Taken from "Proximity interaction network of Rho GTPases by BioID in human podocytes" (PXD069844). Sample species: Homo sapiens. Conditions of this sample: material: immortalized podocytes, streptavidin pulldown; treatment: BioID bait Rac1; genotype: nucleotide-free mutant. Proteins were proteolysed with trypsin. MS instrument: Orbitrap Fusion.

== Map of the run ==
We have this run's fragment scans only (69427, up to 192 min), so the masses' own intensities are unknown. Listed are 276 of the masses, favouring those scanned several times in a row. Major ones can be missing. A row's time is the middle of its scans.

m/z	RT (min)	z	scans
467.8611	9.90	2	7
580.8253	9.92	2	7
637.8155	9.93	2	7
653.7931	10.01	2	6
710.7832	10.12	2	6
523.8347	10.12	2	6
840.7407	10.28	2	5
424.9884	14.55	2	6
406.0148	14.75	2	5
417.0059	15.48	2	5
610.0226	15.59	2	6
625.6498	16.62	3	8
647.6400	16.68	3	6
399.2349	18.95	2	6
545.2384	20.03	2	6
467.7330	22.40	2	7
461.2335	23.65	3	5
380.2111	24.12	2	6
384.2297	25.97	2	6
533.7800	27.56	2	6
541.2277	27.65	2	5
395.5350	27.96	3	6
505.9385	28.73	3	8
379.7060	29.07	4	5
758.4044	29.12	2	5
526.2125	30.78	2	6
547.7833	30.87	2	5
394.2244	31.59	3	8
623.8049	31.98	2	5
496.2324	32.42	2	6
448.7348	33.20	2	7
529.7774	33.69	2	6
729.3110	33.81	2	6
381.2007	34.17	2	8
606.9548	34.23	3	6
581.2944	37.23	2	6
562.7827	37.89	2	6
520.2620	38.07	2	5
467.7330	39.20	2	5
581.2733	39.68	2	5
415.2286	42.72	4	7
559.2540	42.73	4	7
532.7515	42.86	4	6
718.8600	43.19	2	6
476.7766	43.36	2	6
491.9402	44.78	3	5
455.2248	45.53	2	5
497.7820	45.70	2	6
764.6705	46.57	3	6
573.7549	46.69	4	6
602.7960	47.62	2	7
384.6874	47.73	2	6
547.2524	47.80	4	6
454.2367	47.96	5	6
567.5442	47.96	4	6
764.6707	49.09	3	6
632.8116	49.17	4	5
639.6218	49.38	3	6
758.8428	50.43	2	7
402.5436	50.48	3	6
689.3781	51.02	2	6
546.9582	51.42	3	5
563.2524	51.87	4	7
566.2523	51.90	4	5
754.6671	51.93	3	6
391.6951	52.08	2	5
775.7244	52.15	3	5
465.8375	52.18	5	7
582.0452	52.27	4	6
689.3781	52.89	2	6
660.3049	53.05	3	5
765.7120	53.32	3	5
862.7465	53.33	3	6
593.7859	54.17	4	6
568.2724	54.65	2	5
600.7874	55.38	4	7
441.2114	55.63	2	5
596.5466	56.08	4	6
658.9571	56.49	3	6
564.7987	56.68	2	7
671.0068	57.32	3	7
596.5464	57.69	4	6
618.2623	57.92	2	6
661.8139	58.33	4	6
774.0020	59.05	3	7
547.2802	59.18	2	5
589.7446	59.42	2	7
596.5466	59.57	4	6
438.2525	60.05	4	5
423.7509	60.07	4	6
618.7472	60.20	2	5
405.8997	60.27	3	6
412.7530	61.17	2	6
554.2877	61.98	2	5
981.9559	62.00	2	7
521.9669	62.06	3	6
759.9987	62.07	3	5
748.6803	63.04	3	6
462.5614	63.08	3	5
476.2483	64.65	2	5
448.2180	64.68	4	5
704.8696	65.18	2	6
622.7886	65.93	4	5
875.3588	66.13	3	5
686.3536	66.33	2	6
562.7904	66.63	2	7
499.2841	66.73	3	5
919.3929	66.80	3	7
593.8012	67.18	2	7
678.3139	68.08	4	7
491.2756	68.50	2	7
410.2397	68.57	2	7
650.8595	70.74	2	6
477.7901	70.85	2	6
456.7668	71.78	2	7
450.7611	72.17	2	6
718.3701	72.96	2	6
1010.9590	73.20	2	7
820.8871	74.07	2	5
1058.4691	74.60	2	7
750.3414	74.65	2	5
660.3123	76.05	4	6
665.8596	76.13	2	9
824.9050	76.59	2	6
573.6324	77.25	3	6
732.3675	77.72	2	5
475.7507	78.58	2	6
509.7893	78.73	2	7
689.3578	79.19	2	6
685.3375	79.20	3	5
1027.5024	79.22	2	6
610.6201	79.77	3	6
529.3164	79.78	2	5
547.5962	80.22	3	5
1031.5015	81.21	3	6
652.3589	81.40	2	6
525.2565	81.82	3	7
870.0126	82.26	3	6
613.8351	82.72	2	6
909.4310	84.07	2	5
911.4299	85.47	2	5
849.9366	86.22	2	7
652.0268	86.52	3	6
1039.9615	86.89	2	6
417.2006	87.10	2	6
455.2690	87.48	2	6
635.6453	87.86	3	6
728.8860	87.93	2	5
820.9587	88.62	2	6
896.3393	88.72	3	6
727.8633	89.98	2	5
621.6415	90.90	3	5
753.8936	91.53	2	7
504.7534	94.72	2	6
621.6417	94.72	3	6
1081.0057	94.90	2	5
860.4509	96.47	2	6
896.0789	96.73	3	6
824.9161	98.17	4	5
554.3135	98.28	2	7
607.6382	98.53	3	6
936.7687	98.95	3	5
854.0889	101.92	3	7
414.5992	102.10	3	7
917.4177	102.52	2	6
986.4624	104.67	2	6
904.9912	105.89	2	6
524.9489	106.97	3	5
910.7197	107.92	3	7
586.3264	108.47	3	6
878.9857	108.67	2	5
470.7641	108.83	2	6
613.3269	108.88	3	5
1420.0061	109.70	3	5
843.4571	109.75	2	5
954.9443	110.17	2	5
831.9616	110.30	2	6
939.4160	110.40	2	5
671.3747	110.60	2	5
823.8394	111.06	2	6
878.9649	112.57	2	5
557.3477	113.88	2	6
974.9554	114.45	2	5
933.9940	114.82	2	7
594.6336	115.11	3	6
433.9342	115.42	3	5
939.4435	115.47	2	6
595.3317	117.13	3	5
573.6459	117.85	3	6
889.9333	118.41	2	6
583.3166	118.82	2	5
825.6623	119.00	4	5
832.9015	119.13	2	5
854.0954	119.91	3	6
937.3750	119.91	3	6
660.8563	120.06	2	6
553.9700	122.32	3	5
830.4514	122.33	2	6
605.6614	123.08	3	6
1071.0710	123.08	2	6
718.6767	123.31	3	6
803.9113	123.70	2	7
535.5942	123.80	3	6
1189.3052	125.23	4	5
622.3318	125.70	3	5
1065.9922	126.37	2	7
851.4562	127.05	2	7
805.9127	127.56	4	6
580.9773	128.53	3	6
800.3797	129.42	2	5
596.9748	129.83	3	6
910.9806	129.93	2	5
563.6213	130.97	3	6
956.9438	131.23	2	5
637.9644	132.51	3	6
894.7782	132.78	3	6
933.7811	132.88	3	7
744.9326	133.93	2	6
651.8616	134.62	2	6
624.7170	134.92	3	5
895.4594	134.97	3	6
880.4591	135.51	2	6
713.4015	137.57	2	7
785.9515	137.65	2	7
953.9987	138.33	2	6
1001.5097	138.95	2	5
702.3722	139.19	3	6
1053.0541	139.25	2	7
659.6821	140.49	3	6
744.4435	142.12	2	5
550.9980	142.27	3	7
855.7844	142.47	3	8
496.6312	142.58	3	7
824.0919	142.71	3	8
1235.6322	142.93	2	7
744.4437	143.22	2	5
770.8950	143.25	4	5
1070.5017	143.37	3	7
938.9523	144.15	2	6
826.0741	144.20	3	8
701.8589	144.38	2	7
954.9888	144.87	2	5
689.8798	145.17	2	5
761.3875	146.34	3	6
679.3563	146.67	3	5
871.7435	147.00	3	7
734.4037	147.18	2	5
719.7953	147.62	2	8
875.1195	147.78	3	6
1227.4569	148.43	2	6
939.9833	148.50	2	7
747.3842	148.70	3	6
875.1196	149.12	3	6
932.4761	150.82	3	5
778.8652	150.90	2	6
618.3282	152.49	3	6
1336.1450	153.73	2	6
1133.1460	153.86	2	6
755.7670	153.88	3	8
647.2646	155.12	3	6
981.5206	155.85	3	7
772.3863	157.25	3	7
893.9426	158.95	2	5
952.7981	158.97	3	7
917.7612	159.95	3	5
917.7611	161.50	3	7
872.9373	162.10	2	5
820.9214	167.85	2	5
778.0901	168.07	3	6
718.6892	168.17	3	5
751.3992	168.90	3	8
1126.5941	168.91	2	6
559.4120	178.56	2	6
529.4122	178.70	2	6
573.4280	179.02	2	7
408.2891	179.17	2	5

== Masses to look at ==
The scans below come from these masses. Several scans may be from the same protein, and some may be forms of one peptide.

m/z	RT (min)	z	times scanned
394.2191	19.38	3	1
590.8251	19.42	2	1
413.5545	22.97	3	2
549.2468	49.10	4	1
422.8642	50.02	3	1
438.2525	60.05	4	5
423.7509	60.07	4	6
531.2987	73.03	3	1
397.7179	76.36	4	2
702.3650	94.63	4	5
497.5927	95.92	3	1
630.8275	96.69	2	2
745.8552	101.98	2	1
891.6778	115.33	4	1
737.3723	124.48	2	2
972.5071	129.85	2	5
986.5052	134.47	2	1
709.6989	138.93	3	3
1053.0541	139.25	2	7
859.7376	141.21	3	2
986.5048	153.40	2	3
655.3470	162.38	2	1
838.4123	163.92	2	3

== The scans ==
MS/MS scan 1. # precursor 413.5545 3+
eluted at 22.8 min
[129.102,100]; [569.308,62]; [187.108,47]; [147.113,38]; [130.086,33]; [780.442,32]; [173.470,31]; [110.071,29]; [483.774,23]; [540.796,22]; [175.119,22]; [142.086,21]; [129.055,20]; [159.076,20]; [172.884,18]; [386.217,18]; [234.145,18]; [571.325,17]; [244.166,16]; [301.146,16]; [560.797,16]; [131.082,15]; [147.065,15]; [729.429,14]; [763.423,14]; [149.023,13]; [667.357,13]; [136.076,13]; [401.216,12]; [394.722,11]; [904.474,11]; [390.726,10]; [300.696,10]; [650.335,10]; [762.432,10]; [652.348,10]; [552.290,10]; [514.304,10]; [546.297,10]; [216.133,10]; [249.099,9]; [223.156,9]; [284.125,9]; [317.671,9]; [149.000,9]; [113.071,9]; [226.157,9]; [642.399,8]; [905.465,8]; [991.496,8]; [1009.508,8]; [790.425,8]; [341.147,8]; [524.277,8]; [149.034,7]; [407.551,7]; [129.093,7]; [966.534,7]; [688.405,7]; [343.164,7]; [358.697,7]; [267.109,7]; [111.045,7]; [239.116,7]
Interpreted peaks:
- 147.11: y1
- 234.15: y2
- 667.36: y5
- 780.44: y6
- 390.73: y6^2+
- 966.53: y7
- 483.77: y7^2+
- 540.80: y8^2+
- 569.31: y9^2+
- 159.08: b2
- 129.10: y1-H2O
- 130.09: y1-NH3
- 216.13: y2-H2O
- 650.34: y5-NH3
- 762.43: y6-H2O
- 763.42: y6-NH3
- 560.80: y9-NH3^2+
- 131.08: a2
- 407.55: precursor-H2O^3+
- 136.08: Y immonium
Matches:
  TGNK[+58.0055]IRYNSK, probability 75%

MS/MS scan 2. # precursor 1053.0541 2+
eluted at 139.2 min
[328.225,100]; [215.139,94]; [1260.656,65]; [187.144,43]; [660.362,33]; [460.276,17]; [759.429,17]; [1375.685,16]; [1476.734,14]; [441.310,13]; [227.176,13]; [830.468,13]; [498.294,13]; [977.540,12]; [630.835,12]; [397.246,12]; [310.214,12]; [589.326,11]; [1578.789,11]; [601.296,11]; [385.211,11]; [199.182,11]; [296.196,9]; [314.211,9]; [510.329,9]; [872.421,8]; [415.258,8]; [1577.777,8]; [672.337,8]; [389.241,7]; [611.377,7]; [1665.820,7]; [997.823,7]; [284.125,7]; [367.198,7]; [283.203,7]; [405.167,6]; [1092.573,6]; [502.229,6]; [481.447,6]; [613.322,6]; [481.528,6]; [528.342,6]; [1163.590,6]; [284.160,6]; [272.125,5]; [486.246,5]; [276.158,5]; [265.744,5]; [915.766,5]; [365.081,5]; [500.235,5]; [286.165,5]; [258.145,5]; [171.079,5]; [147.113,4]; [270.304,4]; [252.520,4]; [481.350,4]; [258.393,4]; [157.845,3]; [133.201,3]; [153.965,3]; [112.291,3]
Interpreted peaks:
- 147.11: y1
- 276.16: y2
- 389.24: y3
- 460.28: y4
- 589.33: y5
- 660.36: y6
- 759.43: y7
- 830.47: y8
- 977.54: y9
- 1092.57: y10
- 1163.59: y11
- 1260.66: y12
- 630.84: y12^2+
- 1375.69: y13
- 1476.73: y14
- 1577.78: y15
- 215.14: b2
- 328.23: b3
- 441.31: b4
- 528.34: b5
- 258.15: y2-H2O
- 310.21: b3-H2O
- 510.33: b5-H2O
- 611.38: b6-H2O
- 187.14: a2
- 199.18: int(IL-CO)
- 227.18: int(IL)
- 272.13: int(AEA)
- 284.13: int(DPA)
- 296.20: int(LLS-H2O)
- 314.21: int(LLS)
- 385.21: int(AEAL)
- 405.17: int(STTD)
- 415.26: int(LLST)
- 502.23: int(PADFA)
- 1578.79: y15 isotope
Matches:
  TILLSTTDPADFAVAEALEK, probability 99%

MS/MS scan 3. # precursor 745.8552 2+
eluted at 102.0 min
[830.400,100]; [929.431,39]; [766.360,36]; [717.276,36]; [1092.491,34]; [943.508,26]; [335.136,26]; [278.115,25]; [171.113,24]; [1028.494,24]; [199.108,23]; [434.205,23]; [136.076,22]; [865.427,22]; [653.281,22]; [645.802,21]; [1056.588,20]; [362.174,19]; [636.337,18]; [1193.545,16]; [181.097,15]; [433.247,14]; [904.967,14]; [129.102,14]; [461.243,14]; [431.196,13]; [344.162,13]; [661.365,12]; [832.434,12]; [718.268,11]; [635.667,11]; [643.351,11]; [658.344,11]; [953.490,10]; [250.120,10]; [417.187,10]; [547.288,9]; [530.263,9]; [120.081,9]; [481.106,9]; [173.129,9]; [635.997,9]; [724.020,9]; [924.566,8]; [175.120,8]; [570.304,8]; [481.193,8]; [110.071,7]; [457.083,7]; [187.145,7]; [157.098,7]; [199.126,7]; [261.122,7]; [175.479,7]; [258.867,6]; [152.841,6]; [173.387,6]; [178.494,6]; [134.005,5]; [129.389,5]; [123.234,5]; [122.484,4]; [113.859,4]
Interpreted peaks:
- 175.12: y1
- 717.28: y5
- 929.43: y7
- 1092.49: y8
- 1193.55: y9
- 645.80: y10^2+
- 661.37: b6
- 653.28: y5-CH4SO
- 766.36: y6-CH4SO
- 865.43: y7-CH4SO
- 1028.49: y8-CH4SO
- 643.35: b6-H2O
- 173.13: a2
- 344.16: int(PTY-H2O)
- 362.17: int(PTY)
- 461.24: int(PTYV)
- 136.08: Y immonium
Matches:
  LSPTYVLYM[+15.9949]AC[+58.0055]R, probability 99%
Looks chimeric with: NYGVIIPYPPSNR, 2+, precursor 745.39. Ions: b2 278.12, b3 335.14, b4 434.21, y5 570.30, y8 943.51, y9 1056.59

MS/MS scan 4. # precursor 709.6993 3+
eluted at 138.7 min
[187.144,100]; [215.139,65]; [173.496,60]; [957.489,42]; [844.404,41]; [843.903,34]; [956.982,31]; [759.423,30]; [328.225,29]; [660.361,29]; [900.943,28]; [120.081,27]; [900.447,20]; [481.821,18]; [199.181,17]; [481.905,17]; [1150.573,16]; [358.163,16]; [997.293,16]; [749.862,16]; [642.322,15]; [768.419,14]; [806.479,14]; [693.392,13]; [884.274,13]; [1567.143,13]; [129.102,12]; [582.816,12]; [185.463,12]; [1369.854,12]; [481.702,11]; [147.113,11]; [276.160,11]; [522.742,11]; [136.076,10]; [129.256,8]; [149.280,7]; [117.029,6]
Interpreted peaks:
- 147.11: y1
- 276.16: y2
- 660.36: y6
- 759.42: y7
- 749.86: y14^2+
- 843.90: y16^2+
- 900.45: y17^2+
- 956.98: y18^2+
- 215.14: b2
- 328.23: b3
- 1150.57: b11
- 129.10: y1-H2O
- 187.14: a2
- 120.08: F immonium
- 844.40: y16^2+ isotope
- 900.94: y17^2+ isotope
- 957.49: y18^2+ isotope
Matches:
  TILLSTTDPADFAVAEALEK, carrying a sodium ion in place of a proton (+21.982 Da) at an undetermined site, probability 40%

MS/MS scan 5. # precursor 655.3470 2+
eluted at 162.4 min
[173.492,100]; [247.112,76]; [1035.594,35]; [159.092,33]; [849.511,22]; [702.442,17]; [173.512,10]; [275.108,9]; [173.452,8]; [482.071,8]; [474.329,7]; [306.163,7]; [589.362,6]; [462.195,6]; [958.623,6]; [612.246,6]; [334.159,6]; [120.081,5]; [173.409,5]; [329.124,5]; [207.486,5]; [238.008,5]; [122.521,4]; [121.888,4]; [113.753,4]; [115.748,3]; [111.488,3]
Interpreted peaks:
- 474.33: y4
- 589.36: y5
- 702.44: y6
- 849.51: y7
- 1035.59: y8
- 275.11: b2
- 247.11: a2
- 306.16: int(WF-CO)
- 334.16: int(WF)
- 120.08: F immonium
- 159.09: W immonium
Matches:
  C[+58.0055]IWFLDTLIK, probability 99%

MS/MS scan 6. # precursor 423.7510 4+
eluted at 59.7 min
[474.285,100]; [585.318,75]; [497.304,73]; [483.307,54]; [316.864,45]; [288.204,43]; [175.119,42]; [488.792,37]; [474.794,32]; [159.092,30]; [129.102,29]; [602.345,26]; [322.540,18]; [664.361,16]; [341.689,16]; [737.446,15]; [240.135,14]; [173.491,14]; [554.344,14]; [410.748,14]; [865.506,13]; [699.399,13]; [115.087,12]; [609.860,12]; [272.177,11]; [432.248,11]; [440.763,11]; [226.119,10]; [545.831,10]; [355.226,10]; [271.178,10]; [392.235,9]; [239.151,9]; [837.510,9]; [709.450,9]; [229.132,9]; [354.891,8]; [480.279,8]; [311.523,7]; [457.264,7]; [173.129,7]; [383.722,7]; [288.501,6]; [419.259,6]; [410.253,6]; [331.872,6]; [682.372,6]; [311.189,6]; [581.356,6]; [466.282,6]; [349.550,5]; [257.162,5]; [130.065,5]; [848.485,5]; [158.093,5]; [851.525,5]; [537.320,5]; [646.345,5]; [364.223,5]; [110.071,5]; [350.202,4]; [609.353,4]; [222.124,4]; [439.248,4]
Interpreted peaks:
- 175.12: y1
- 288.20: y2
- 474.29: y3
- 602.35: y4
- 699.40: y5
- 350.20: y5^2+
- 257.16: b2
- 392.24: b6^2+
- 440.76: b7^2+
- 497.30: b8^2+
- 331.87: b8^3+
- 545.83: b9^2+
- 364.22: b9^3+
- 609.86: b10^2+
- 158.09: y1-NH3
- 271.18: y2-NH3
- 229.13: y3-NH3^2+
- 585.32: y4-NH3
- 682.37: y5-NH3
- 341.69: y5-NH3^2+
- 239.15: b2-H2O
- 240.14: b2-NH3
- 609.35: b5-H2O
- 383.72: b6-NH3^2+
- 432.25: b7-NH3^2+
- 488.79: b8-NH3^2+
- 537.32: b9-NH3^2+
- 226.12: int(PQ)
- 159.09: W immonium
Matches:
  KQKQNRPIPQWIR, probability 99%

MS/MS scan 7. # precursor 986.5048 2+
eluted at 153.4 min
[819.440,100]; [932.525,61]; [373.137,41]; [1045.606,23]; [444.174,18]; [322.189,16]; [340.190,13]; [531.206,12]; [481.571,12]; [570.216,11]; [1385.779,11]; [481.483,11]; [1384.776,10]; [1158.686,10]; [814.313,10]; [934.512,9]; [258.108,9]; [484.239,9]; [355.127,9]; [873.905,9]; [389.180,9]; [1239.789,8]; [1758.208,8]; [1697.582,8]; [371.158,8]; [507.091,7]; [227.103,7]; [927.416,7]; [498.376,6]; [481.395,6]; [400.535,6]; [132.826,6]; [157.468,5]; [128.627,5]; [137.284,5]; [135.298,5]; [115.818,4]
Interpreted peaks:
- 322.19: y2
- 819.44: y7
- 932.53: y8
- 1045.61: y9
- 1158.69: y10
- 1384.78: y12
- 258.11: b2
- 373.14: b3
- 444.17: b4
- 531.21: b5
- 927.42: b9
- 355.13: b3-H2O
- 570.22: b6-H2O
- 227.10: int(PE)
- 340.19: int(PEL)
- 371.16: int(SGPE)
- 1385.78: y12 isotope
Matches:
  [+27.9949]-TQDASGPELILPASIEFR, probability 90%

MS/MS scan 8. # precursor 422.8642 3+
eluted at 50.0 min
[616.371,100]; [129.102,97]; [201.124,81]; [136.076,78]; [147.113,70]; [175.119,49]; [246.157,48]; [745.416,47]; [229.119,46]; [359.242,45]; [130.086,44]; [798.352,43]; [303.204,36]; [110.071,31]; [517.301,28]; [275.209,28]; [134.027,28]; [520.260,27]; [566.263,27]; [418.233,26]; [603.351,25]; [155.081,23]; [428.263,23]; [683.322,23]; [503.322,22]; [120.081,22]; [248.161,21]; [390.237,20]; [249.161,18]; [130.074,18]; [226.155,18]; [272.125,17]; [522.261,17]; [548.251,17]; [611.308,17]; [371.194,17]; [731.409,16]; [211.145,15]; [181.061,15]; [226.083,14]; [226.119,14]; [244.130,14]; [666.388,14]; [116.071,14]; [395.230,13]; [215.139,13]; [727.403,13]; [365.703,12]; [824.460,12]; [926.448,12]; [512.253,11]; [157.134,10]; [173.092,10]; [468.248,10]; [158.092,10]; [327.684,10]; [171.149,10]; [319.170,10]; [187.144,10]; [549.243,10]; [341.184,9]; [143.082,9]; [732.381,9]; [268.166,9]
Interpreted peaks:
- 175.12: y1
- 246.16: y2
- 359.24: y3
- 520.26: y4
- 683.32: y5
- 798.35: y6
- 926.45: y7
- 512.25: y8^2+
- 158.09: y1-NH3
- 226.08: b2-H2O
- 226.12: b4-H2O^2+
- 566.26: b5-H2O
- 341.18: int(PKD)
- 136.08: Y immonium
Matches:
  ENPKDYC[+58.0055]IAR, probability 99%

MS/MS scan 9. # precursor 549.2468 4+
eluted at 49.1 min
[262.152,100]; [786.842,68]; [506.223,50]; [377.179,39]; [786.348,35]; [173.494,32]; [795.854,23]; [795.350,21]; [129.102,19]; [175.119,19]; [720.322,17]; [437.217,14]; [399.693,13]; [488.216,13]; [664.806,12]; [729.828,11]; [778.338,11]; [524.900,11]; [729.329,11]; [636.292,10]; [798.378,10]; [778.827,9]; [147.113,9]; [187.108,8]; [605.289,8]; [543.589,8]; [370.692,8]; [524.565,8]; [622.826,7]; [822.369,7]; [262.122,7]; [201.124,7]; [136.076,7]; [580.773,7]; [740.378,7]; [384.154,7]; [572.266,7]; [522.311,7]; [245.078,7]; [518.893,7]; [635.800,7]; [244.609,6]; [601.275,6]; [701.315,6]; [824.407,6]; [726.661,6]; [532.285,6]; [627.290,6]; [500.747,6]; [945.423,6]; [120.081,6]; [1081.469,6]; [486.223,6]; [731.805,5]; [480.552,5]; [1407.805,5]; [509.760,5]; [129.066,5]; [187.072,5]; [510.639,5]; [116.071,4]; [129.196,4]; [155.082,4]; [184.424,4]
Interpreted peaks:
- 175.12: y1
- 262.15: y2
- 377.18: y3
- 506.22: y4
- 605.29: y5
- 720.32: y6
- 580.77: b10^2+
- 795.35: b14^2+
- 488.22: y4-H2O
- 244.61: y4-H2O^2+
- 945.42: y16-H2O^2+
- 384.15: b4-H2O
- 572.27: b10-NH3^2+
- 635.80: b11-H2O^2+
- 636.29: b11-NH3^2+
- 664.81: b12-NH3^2+
- 729.33: b13-NH3^2+
- 786.35: b14-H2O^2+
- 786.84: b14-NH3^2+
- 187.07: int(GE)
- 245.08: int(ED)
- 120.08: F immonium
- 729.83: b13-NH3^2+ isotope
- 795.85: b14^2+ isotope
Matches:
  QASDKDDRPFQGEDVEN[+0.9840]SR, probability 90%

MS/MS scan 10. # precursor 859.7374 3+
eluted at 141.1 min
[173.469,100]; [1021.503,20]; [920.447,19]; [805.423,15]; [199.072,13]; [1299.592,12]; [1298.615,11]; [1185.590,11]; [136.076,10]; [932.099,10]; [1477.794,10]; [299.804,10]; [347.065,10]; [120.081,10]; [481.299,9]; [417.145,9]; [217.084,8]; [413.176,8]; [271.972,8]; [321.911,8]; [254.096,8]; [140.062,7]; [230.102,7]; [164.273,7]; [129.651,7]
Interpreted peaks:
- 805.42: y7
- 920.45: y8
- 1021.50: y9
- 1298.62: y11
- 217.08: b2
- 199.07: b2-H2O
- 120.08: F immonium
- 136.08: Y immonium
Matches:
  ESSEDSFLSAIINYTN[+0.9840]SSTVHFK, probability 60%

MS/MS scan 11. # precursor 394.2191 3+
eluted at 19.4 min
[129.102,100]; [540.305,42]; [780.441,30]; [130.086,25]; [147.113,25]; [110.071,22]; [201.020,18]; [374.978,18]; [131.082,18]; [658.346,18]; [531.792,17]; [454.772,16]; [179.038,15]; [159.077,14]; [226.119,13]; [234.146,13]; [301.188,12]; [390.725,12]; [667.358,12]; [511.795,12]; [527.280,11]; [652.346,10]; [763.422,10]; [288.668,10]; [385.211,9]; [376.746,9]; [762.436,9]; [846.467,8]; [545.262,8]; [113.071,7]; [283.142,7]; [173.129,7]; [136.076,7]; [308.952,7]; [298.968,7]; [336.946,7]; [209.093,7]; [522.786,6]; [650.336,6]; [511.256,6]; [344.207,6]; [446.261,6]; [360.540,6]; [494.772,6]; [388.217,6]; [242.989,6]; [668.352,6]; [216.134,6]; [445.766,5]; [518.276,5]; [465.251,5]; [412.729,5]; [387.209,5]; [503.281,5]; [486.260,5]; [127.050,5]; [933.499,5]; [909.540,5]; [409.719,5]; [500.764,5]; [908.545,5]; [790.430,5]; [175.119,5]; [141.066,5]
Interpreted peaks:
- 147.11: y1
- 234.15: y2
- 511.26: y4
- 667.36: y5
- 780.44: y6
- 390.73: y6^2+
- 908.55: y7
- 454.77: y7^2+
- 511.80: y8^2+
- 540.31: y9^2+
- 360.54: y9^3+
- 159.08: b2
- 129.10: y1-H2O
- 130.09: y1-NH3
- 216.13: y2-H2O
- 650.34: y5-NH3
- 762.44: y6-H2O
- 763.42: y6-NH3
- 445.77: y7-H2O^2+
- 446.26: y7-NH3^2+
- 503.28: y8-NH3^2+
- 531.79: y9-NH3^2+
- 141.07: b2-H2O
- 465.25: b8-H2O^2+
- 131.08: a2
- 388.22: precursor-H2O^3+
- 136.08: Y immonium
Matches:
  TGNKIRYNSK, probability 99%
Looks chimeric with: KLEDGPK, 2+, precursor 393.72. Ions: y3 301.19, b4 486.26, y5 545.26, y6 658.35

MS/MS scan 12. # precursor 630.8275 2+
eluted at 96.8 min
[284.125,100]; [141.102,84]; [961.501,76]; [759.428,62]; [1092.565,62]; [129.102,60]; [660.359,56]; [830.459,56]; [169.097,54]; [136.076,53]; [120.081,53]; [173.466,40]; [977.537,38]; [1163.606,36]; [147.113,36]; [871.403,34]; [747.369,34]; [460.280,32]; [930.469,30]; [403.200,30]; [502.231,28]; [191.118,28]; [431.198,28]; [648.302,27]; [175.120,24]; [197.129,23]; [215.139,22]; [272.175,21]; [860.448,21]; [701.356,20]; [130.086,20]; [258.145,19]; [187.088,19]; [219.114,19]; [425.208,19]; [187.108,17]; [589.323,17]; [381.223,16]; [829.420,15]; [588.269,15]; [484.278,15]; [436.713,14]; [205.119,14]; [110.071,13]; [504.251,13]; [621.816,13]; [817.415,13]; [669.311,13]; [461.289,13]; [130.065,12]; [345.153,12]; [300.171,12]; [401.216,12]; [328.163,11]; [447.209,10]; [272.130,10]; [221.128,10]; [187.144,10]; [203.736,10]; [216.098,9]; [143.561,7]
Compared with scan 2, the neutral mass is about 844.45 Da lighter. Shared peaks include scan 2's y4, y5, y6, y7, y8, y9, y10 and y11.
Interpreted peaks:
- 147.11: y1
- 460.28: y4
- 589.32: y5
- 660.36: y6
- 759.43: y7
- 830.46: y8
- 977.54: y9
- 1092.57: y10
- 1163.61: y11
- 169.10: b2
- 284.13: b3
- 431.20: b4
- 502.23: b5
- 129.10: y1-H2O
- 130.09: y1-NH3
- 258.15: y2-H2O
- 141.10: a2
- 403.20: a4
- 621.82: precursor-H2O^2+
- 191.12: int(FA-CO)
- 219.11: int(FA)
- 120.08: F immonium
Matches:
  PADFAVAEALEK, probability 99%

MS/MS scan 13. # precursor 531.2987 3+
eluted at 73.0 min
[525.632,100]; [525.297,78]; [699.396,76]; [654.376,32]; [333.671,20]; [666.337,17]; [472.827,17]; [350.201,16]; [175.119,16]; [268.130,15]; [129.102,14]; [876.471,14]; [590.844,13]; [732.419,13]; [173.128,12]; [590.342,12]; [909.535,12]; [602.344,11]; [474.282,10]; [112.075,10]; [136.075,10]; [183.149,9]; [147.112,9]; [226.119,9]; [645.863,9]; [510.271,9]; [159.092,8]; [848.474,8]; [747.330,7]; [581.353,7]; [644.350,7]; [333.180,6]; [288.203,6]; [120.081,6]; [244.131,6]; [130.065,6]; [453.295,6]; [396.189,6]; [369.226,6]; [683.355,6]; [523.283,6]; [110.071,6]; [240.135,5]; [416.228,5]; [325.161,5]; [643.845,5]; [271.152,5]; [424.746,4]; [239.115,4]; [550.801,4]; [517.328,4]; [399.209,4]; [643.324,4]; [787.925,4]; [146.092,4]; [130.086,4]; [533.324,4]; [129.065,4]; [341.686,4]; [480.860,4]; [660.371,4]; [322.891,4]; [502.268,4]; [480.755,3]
Against scan 6, the neutral mass is about 100.10 Da lighter. Shared peaks include that scan's y1, y2, y3, y4, y5 and y5^2+.
Interpreted peaks:
- 175.12: y1
- 288.20: y2
- 474.28: y3
- 602.34: y4
- 699.40: y5
- 350.20: y5^2+
- 909.54: y7
- 533.32: y8^2+
- 590.34: y9^2+
- 654.38: y10^2+
- 732.42: y11^2+
- 683.36: b5
- 341.69: y5-NH3^2+
- 645.86: y10-NH3^2+
- 268.13: b2-NH3
- 396.19: b3-NH3
- 666.34: b5-NH3
- 333.18: b5-H2O^2+
- 333.67: b5-NH3^2+
- 876.47: b7-NH3
- 550.80: b9-H2O^2+
- 643.85: b10-H2O^2+
- 525.30: precursor-H2O^3+
- 525.63: precursor-NH3^3+
- 226.12: int(PQ)
- 271.15: int(NR)
- 399.21: int(QNR)
- 159.09: W immonium
- 590.84: y9^2+ isotope
- 644.35: b10-H2O^2+ isotope
Matches:
  QK[+27.9949]QNRPIPQWIR, probability 50%
  [+27.9949]-QKQNRPIPQWIR, probability 40%
Same sequence; the site is what is uncertain.

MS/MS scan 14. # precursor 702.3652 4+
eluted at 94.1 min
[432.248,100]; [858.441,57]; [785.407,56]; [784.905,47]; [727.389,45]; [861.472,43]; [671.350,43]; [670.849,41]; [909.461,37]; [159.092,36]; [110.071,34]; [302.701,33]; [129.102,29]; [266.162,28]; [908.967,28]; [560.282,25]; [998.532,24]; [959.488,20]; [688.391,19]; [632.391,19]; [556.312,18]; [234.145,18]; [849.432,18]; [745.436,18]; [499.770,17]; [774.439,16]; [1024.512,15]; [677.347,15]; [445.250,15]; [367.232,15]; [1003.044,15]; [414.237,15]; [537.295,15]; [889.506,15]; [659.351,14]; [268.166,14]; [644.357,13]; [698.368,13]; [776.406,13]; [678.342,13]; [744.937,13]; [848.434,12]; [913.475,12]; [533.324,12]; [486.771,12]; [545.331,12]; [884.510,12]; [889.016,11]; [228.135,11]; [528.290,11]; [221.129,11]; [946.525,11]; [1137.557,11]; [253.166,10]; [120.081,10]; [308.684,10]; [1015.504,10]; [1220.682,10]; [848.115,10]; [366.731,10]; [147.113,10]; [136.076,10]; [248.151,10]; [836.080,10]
Interpreted peaks:
- 147.11: y1
- 234.15: y2
- 432.25: y4
- 545.33: y5
- 308.68: y6^2+
- 774.44: y8
- 861.47: y9
- 998.53: y10
- 499.77: y10^2+
- 556.31: y11^2+
- 670.85: y14^2+
- 727.39: y15^2+
- 784.91: y16^2+
- 858.44: y17^2+
- 908.97: y18^2+
- 959.49: y19^2+
- 266.16: b2
- 533.32: b5
- 632.39: b6
- 889.51: b8
- 445.25: b8^2+
- 677.35: b12^2+
- 848.43: b16^2+
- 678.34: b19^3+
- 129.10: y1-H2O
- 414.24: y4-H2O
- 849.43: y17-H2O^2+
- 1015.50: y20-NH3^2+
- 248.15: b2-H2O
- 486.77: b9-H2O^2+
- 537.30: b10-H2O^2+
- 228.14: int(VQ)
- 268.17: int(PGI)
- 110.07: H immonium
- 120.08: F immonium
- 671.35: y14^2+ isotope
- 785.41: y16^2+ isotope
- 909.46: y18^2+ isotope
Matches:
  HKPGIVQETTFDLGGDIHSGTALPTSK, probability 99%

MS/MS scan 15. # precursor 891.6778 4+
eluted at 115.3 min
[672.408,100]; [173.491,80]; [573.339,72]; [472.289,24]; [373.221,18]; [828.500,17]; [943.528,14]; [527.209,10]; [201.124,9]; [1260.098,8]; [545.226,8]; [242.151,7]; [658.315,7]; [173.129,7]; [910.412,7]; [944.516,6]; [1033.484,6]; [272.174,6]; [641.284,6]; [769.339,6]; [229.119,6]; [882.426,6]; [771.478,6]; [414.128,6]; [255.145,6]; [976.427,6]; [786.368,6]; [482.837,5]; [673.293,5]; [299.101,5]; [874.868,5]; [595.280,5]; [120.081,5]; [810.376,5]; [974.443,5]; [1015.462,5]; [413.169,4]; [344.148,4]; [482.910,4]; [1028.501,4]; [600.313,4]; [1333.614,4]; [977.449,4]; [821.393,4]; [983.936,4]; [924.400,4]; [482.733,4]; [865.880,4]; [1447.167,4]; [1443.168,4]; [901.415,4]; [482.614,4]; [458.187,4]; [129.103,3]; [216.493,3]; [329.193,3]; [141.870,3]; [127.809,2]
Interpreted peaks:
- 272.17: y2
- 373.22: y3
- 472.29: y4
- 573.34: y5
- 672.41: y6
- 771.48: y7
- 828.50: y8
- 943.53: y9
- 1033.48: y18^2+
- 229.12: b2
- 344.15: b3
- 458.19: b4
- 545.23: b5
- 658.32: b6
- 786.37: b7
- 255.15: y2-NH3
- 527.21: b5-H2O
- 641.28: b6-NH3
- 769.34: b7-NH3
- 882.43: b8-NH3
- 201.12: a2
- 242.15: int(IQ)
- 120.08: F immonium
Matches:
  LDDNSIQLFGPGIQPHHC[+58.0055]DLTNM[+15.9949]DGVVTVTPR, probability 90%

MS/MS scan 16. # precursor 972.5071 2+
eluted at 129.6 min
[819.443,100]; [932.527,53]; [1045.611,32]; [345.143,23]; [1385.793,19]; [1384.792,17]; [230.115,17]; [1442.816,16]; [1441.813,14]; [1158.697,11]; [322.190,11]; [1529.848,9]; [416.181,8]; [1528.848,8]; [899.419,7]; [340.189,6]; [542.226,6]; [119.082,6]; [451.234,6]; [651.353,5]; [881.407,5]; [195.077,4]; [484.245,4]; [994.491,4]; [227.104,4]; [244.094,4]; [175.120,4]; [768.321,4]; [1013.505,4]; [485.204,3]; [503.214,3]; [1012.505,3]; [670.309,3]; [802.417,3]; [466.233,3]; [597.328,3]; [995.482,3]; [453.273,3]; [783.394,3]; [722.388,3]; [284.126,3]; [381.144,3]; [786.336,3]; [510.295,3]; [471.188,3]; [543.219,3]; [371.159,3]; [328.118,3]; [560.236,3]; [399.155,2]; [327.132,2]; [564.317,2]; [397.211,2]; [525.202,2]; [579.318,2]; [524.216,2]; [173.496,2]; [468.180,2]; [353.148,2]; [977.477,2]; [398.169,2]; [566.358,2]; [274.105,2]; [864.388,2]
Relative to scan 7, the neutral mass is about 28.00 Da lighter. Recurring here: that scan's y2, y7, y8, y9, y10 and y12. Shifted by that mass: that scan's b2 to 230.12, b3 to 345.14, b4 to 416.18, b5 to 503.21, b9 to 899.42.
Interpreted peaks:
- 175.12: y1
- 322.19: y2
- 451.23: y3
- 564.32: y4
- 651.35: y5
- 722.39: y6
- 819.44: y7
- 932.53: y8
- 1045.61: y9
- 1158.70: y10
- 1384.79: y12
- 1441.81: y13
- 1528.85: y14
- 230.12: b2
- 345.14: b3
- 416.18: b4
- 503.21: b5
- 560.24: b6
- 786.34: b8
- 899.42: b9
- 1012.51: b10
- 802.42: y7-NH3
- 327.13: b3-H2O
- 328.12: b3-NH3
- 398.17: b4-H2O
- 399.16: b4-NH3
- 485.20: b5-H2O
- 542.23: b6-H2O
- 768.32: b8-H2O
- 881.41: b9-H2O
- 994.49: b10-H2O
- 995.48: b10-NH3
- 227.10: int(PE)
- 244.09: int(QD)
- 274.11: int(DAS)
- 284.13: int(GPE)
- 340.19: int(PEL)
- 371.16: int(SGPE)
- 397.21: int(GPEL)
- 453.27: int(PELI)
- 566.36: int(PELIL)
- 1013.51: b10 isotope
- 1385.79: y12 isotope
- 1442.82: y13 isotope
- 1529.85: y14 isotope
Matches:
  TQDASGPELILPASIEFR, probability 99%

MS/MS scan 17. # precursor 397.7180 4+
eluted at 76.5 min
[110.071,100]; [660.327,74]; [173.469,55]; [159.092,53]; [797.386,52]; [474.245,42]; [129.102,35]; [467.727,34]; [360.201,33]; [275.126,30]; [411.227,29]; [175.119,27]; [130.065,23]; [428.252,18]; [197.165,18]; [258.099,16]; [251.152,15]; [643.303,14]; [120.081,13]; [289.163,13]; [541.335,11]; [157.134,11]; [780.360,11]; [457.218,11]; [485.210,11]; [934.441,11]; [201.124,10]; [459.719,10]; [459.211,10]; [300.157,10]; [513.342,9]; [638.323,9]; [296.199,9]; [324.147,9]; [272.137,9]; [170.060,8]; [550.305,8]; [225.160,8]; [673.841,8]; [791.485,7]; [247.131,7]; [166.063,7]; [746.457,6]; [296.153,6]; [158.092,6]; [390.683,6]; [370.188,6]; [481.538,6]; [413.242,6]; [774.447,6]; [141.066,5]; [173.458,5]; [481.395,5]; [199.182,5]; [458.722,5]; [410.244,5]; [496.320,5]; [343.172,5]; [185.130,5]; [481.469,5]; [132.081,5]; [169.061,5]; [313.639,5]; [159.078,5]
Interpreted peaks:
- 175.12: y1
- 289.16: y2
- 360.20: y3
- 474.25: y4
- 660.33: y5
- 797.39: y6
- 934.44: y7
- 467.73: y7^2+
- 638.32: y10^2+
- 673.84: y11^2+
- 428.25: b4
- 541.34: b5
- 791.49: b7
- 158.09: y1-NH3
- 272.14: y2-NH3
- 343.17: y3-NH3
- 457.22: y4-NH3
- 643.30: y5-NH3
- 780.36: y6-NH3
- 390.68: y6-NH3^2+
- 459.21: y7-NH3^2+
- 225.16: b2-NH3
- 296.20: b3-NH3
- 410.24: b4-H2O
- 411.23: b4-NH3
- 774.45: b7-NH3
- 513.34: a5
- 157.13: int(LA-CO)
- 185.13: int(LA)
- 247.13: int(HH-CO)
- 251.15: int(IH)
- 275.13: int(HH)
- 296.15: int(HW-CO)
- 300.16: int(LAD)
- 324.15: int(HW)
- 413.24: int(LADI)
- 110.07: H immonium
- 159.09: W immonium
Matches:
  KLADIIHHWNANR, probability 99%

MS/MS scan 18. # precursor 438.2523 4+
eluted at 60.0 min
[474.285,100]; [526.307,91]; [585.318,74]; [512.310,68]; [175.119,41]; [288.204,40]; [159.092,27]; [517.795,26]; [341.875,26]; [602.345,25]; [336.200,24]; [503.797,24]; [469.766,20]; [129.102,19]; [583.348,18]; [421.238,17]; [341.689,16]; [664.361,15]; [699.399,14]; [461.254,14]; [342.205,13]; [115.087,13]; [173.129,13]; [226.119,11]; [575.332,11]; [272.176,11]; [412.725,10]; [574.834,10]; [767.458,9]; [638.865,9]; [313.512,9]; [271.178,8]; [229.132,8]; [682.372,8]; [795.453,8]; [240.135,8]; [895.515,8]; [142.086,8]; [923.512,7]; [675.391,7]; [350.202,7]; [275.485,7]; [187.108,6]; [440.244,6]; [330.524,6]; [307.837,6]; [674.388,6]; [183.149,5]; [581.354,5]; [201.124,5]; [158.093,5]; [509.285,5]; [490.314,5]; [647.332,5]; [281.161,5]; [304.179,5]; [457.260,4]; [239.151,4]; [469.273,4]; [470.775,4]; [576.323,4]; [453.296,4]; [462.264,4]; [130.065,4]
Compared with scan 6, the neutral mass is about 58.01 Da heavier. Shared peaks include scan 6's y1, y2, y3, y4, y5 and y5^2+. Shifted by that mass, divided by the ion's charge: that scan's b6^2+ to 421.24, b7^2+ to 469.77, b8^2+ to 526.31, b9^2+ to 574.83, b10^2+ to 638.87.
Interpreted peaks:
- 175.12: y1
- 288.20: y2
- 474.29: y3
- 602.35: y4
- 699.40: y5
- 350.20: y5^2+
- 421.24: b6^2+
- 281.16: b6^3+
- 469.77: b7^2+
- 313.51: b7^3+
- 526.31: b8^2+
- 574.83: b9^2+
- 638.87: b10^2+
- 158.09: y1-NH3
- 271.18: y2-NH3
- 457.26: y3-NH3
- 229.13: y3-NH3^2+
- 585.32: y4-NH3
- 682.37: y5-NH3
- 341.69: y5-NH3^2+
- 795.45: y6-NH3
- 239.15: b2-H2O
- 240.14: b2-NH3
- 412.73: b6-NH3^2+
- 461.25: b7-NH3^2+
- 517.80: b8-NH3^2+
- 226.12: int(PQ)
- 159.09: W immonium
- 575.33: b9^2+ isotope
Matches:
  KQK[+58.0055]QNRPIPQWIR, probability 70%

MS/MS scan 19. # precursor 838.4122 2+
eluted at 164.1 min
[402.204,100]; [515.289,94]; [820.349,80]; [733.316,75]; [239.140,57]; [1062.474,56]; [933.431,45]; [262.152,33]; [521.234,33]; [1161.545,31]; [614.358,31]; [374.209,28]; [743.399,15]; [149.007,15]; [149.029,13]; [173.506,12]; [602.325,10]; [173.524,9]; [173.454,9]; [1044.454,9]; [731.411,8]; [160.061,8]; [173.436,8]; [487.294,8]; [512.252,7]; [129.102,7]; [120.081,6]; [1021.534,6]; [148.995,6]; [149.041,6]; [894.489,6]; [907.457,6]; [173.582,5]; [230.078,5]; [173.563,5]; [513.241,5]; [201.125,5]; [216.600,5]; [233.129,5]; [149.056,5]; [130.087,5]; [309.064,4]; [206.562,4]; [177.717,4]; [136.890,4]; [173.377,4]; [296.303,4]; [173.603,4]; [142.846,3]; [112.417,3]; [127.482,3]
Interpreted peaks:
- 262.15: y2
- 521.23: y5
- 733.32: y7
- 820.35: y8
- 933.43: y9
- 1062.47: y10
- 1161.55: y11
- 239.14: b2
- 402.20: b3
- 515.29: b4
- 614.36: b5
- 743.40: b6
- 374.21: a3
- 487.29: a4
- 201.13: int(LS)
- 602.33: int(PYLVE)
Matches:
  [+27.9949]-LPYLVELSPDGSDSR, probability 90%

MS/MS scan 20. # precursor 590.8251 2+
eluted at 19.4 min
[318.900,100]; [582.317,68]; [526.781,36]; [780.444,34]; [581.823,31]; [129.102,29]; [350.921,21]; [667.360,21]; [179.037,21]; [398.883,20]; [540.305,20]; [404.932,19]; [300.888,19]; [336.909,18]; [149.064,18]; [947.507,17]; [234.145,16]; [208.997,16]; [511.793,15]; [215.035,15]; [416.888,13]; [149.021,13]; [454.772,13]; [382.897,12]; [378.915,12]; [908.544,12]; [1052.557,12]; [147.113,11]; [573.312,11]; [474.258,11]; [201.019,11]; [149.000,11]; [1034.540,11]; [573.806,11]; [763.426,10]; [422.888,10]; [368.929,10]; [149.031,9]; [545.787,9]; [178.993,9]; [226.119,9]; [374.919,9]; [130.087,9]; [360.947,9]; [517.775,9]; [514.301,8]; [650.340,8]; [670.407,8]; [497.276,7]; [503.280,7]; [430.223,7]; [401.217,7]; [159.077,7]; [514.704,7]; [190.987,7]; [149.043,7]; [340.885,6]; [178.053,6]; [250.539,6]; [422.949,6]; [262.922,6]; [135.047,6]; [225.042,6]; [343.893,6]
Same neutral mass as scan 11, at another charge and at about the same time. Recurring here: scan 11's y1, y2, y5, y6, y7, y7^2+, y8^2+ and y9^2+.
Interpreted peaks:
- 147.11: y1
- 234.15: y2
- 667.36: y5
- 780.44: y6
- 908.54: y7
- 454.77: y7^2+
- 511.79: y8^2+
- 540.31: y9^2+
- 159.08: b2
- 401.22: b4
- 514.30: b5
- 670.41: b6
- 947.51: b8
- 474.26: b8^2+
- 1034.54: b9
- 517.78: b9^2+
- 129.10: y1-H2O
- 130.09: y1-NH3
- 503.28: y8-NH3^2+
- 497.28: b5-NH3
- 581.82: precursor-H2O^2+
- 582.32: precursor-NH3^2+
Matches:
  TGNKIRYNSK, probability 99%

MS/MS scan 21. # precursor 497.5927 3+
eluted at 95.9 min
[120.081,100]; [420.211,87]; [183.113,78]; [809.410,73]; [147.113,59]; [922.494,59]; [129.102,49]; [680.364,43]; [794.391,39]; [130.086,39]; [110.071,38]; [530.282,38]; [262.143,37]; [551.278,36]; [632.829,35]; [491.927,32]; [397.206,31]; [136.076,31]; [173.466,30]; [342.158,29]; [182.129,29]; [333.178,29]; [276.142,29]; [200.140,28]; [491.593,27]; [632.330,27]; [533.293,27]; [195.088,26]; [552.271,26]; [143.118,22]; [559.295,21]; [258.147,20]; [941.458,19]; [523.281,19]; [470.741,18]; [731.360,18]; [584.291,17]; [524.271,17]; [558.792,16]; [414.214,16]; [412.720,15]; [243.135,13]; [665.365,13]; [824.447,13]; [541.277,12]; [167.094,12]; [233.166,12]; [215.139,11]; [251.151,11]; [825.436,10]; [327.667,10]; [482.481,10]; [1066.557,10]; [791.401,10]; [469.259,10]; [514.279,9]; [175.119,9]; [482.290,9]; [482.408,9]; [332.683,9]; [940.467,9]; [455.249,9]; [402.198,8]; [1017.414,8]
Interpreted peaks:
- 147.11: y1
- 333.18: y3
- 167.09: y3^2+
- 420.21: y4
- 533.29: y5
- 680.36: y6
- 809.41: y7
- 922.49: y8
- 530.28: y9^2+
- 558.79: y10^2+
- 632.33: y11^2+
- 129.10: y1-H2O
- 130.09: y1-NH3
- 258.15: y2-H2O
- 402.20: y4-H2O
- 791.40: y7-H2O
- 414.21: b4-H2O
- 551.28: b5-H2O
- 276.14: b5-H2O^2+
- 332.68: b6-H2O^2+
- 794.39: b7-NH3
- 397.21: b7-H2O^2+
- 940.47: b8-H2O
- 941.46: b8-NH3
- 470.74: b8-H2O^2+
- 200.14: a2
- 491.59: precursor-H2O^3+
- 491.93: precursor-NH3^3+
- 195.09: int(GH)
- 215.14: int(LE-CO)
- 243.14: int(LE)
- 251.15: int(HL)
- 342.16: int(FGH)
- 110.07: H immonium
- 120.08: F immonium
- 559.30: y10^2+ isotope
- 632.83: y11^2+ isotope
Matches:
  QVFGHLEFLSGEK, probability 99%

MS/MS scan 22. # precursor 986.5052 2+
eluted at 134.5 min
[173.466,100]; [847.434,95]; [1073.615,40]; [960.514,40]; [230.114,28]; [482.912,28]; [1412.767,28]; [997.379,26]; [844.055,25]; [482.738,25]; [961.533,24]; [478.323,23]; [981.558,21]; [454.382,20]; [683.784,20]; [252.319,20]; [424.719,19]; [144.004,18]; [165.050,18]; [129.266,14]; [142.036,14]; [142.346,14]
Interpreted peaks:
- 847.43: y7
- 960.51: y8
- 1073.62: y9
- 1412.77: y12
- 230.11: b2
Matches:
  TQDASGPELILPAS[+27.9949]IEFR, probability 35%

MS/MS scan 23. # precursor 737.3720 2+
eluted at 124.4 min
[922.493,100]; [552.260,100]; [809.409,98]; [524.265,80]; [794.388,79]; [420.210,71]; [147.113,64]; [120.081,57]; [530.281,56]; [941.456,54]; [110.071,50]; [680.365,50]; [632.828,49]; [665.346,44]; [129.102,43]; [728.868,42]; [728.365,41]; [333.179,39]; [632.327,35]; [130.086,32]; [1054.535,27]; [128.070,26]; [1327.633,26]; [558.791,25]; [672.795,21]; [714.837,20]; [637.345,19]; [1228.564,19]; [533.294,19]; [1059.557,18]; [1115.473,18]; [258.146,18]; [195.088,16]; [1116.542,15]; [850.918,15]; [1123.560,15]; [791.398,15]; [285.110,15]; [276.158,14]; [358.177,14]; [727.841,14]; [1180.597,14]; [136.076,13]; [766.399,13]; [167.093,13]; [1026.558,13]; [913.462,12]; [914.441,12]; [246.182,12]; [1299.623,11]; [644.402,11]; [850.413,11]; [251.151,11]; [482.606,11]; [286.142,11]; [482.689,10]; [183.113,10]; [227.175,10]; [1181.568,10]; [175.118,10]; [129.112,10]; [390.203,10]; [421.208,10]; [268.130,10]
Compared with scan 21, the neutral mass is about 17.03 Da lighter. Shared peaks include that scan's y4, y5, y6, y7, y8, y9^2+, y10^2+ and y11^2+.
Interpreted peaks:
- 147.11: y1
- 276.16: y2
- 333.18: y3
- 420.21: y4
- 533.29: y5
- 680.37: y6
- 809.41: y7
- 922.49: y8
- 1059.56: y9
- 530.28: y9^2+
- 558.79: y10^2+
- 632.33: y11^2+
- 358.18: b3
- 552.26: b5
- 665.35: b6
- 794.39: b7
- 941.46: b8
- 1054.54: b9
- 1327.63: b12
- 129.10: y1-H2O
- 130.09: y1-NH3
- 258.15: y2-H2O
- 791.40: y7-H2O
- 1123.56: b10-H2O
- 1180.60: b11-H2O
- 1181.57: b11-NH3
- 183.11: a2
- 524.27: a5
- 637.35: a6
- 913.46: a8
- 728.37: precursor-H2O^2+
- 728.87: precursor-NH3^2+
- 167.09: int(GH-CO)
- 195.09: int(GH)
- 251.15: int(HL)
- 390.20: int(LEF)
- 110.07: H immonium
- 120.08: F immonium
- 632.83: y11^2+ isotope
Matches:
  [-17.0265]-QVFGHLEFLSGEK, probability 99%

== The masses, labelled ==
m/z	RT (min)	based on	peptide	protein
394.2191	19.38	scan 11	TGNKIRYNSK	RPL39 (or a close relative)
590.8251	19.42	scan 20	TGNKIRYNSK	RPL39 (or a close relative)
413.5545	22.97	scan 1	TGNK[+58.0055]IRYNSK (uncertain)	RPL39 (or a close relative), if the peptide is right
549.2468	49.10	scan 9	QASDKDDRPFQGEDVEN[+0.9840]SR	AFDN
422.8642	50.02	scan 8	ENPKDYC[+58.0055]IAR	AFDN
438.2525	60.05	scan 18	KQK[+58.0055]QNRPIPQWIR (uncertain)	RPL39 (or a close relative), if the peptide is right
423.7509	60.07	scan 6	KQKQNRPIPQWIR	RPL39 (or a close relative)
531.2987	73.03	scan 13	QK[+27.9949]QNRPIPQWIR (site uncertain)	RPL39 (or a close relative)
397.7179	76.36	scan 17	KLADIIHHWNANR	AFDN
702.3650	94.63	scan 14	HKPGIVQETTFDLGGDIHSGTALPTSK	AFDN
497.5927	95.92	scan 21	QVFGHLEFLSGEK	KNOP1
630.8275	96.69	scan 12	PADFAVAEALEK	AFDN
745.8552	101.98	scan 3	LSPTYVLYM[+15.9949]AC[+58.0055]R	AFDN
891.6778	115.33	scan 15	LDDNSIQLFGPGIQPHHC[+58.0055]DLTNM[+15.9949]DGVVTVTPR	AFDN
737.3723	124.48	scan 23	[-17.0265]-QVFGHLEFLSGEK	KNOP1
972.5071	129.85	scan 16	TQDASGPELILPASIEFR	AFDN
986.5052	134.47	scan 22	TQDASGPELILPAS[+27.9949]IEFR (only a guess)	AFDN, if the peptide is right
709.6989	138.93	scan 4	TILLSTTDPADFAVAEALEK with a sodium ion in place of a proton (+21.982 Da) (unlocalised) (only a guess)	AFDN, if the peptide is right
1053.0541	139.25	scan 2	TILLSTTDPADFAVAEALEK	AFDN
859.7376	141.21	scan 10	ESSEDSFLSAIINYTN[+0.9840]SSTVHFK (uncertain)	AFDN, if the peptide is right
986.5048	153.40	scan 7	[+27.9949]-TQDASGPELILPASIEFR	AFDN
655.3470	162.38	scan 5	C[+58.0055]IWFLDTLIK	POLR1E
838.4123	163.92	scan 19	[+27.9949]-LPYLVELSPDGSDSR	a variant or close relative of AFDN

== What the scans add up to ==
- Scans 2, 3, 7, 8, 9, 12, 14, 15, 16, 17 and 19: 10 peptides of Afadin (AFDN, P55196) or of its close relatives. Scans 4, 10 and 22 may belong here too.
- Scans 6, 11, 13 and 20: 3 peptides of Large ribosomal subunit protein eL39 (RPL39, P62891). These scans cover residues 16-28 and 31-40 of its 51 residues. Each could also come from a close relative. Scans 1 and 18 may belong here too.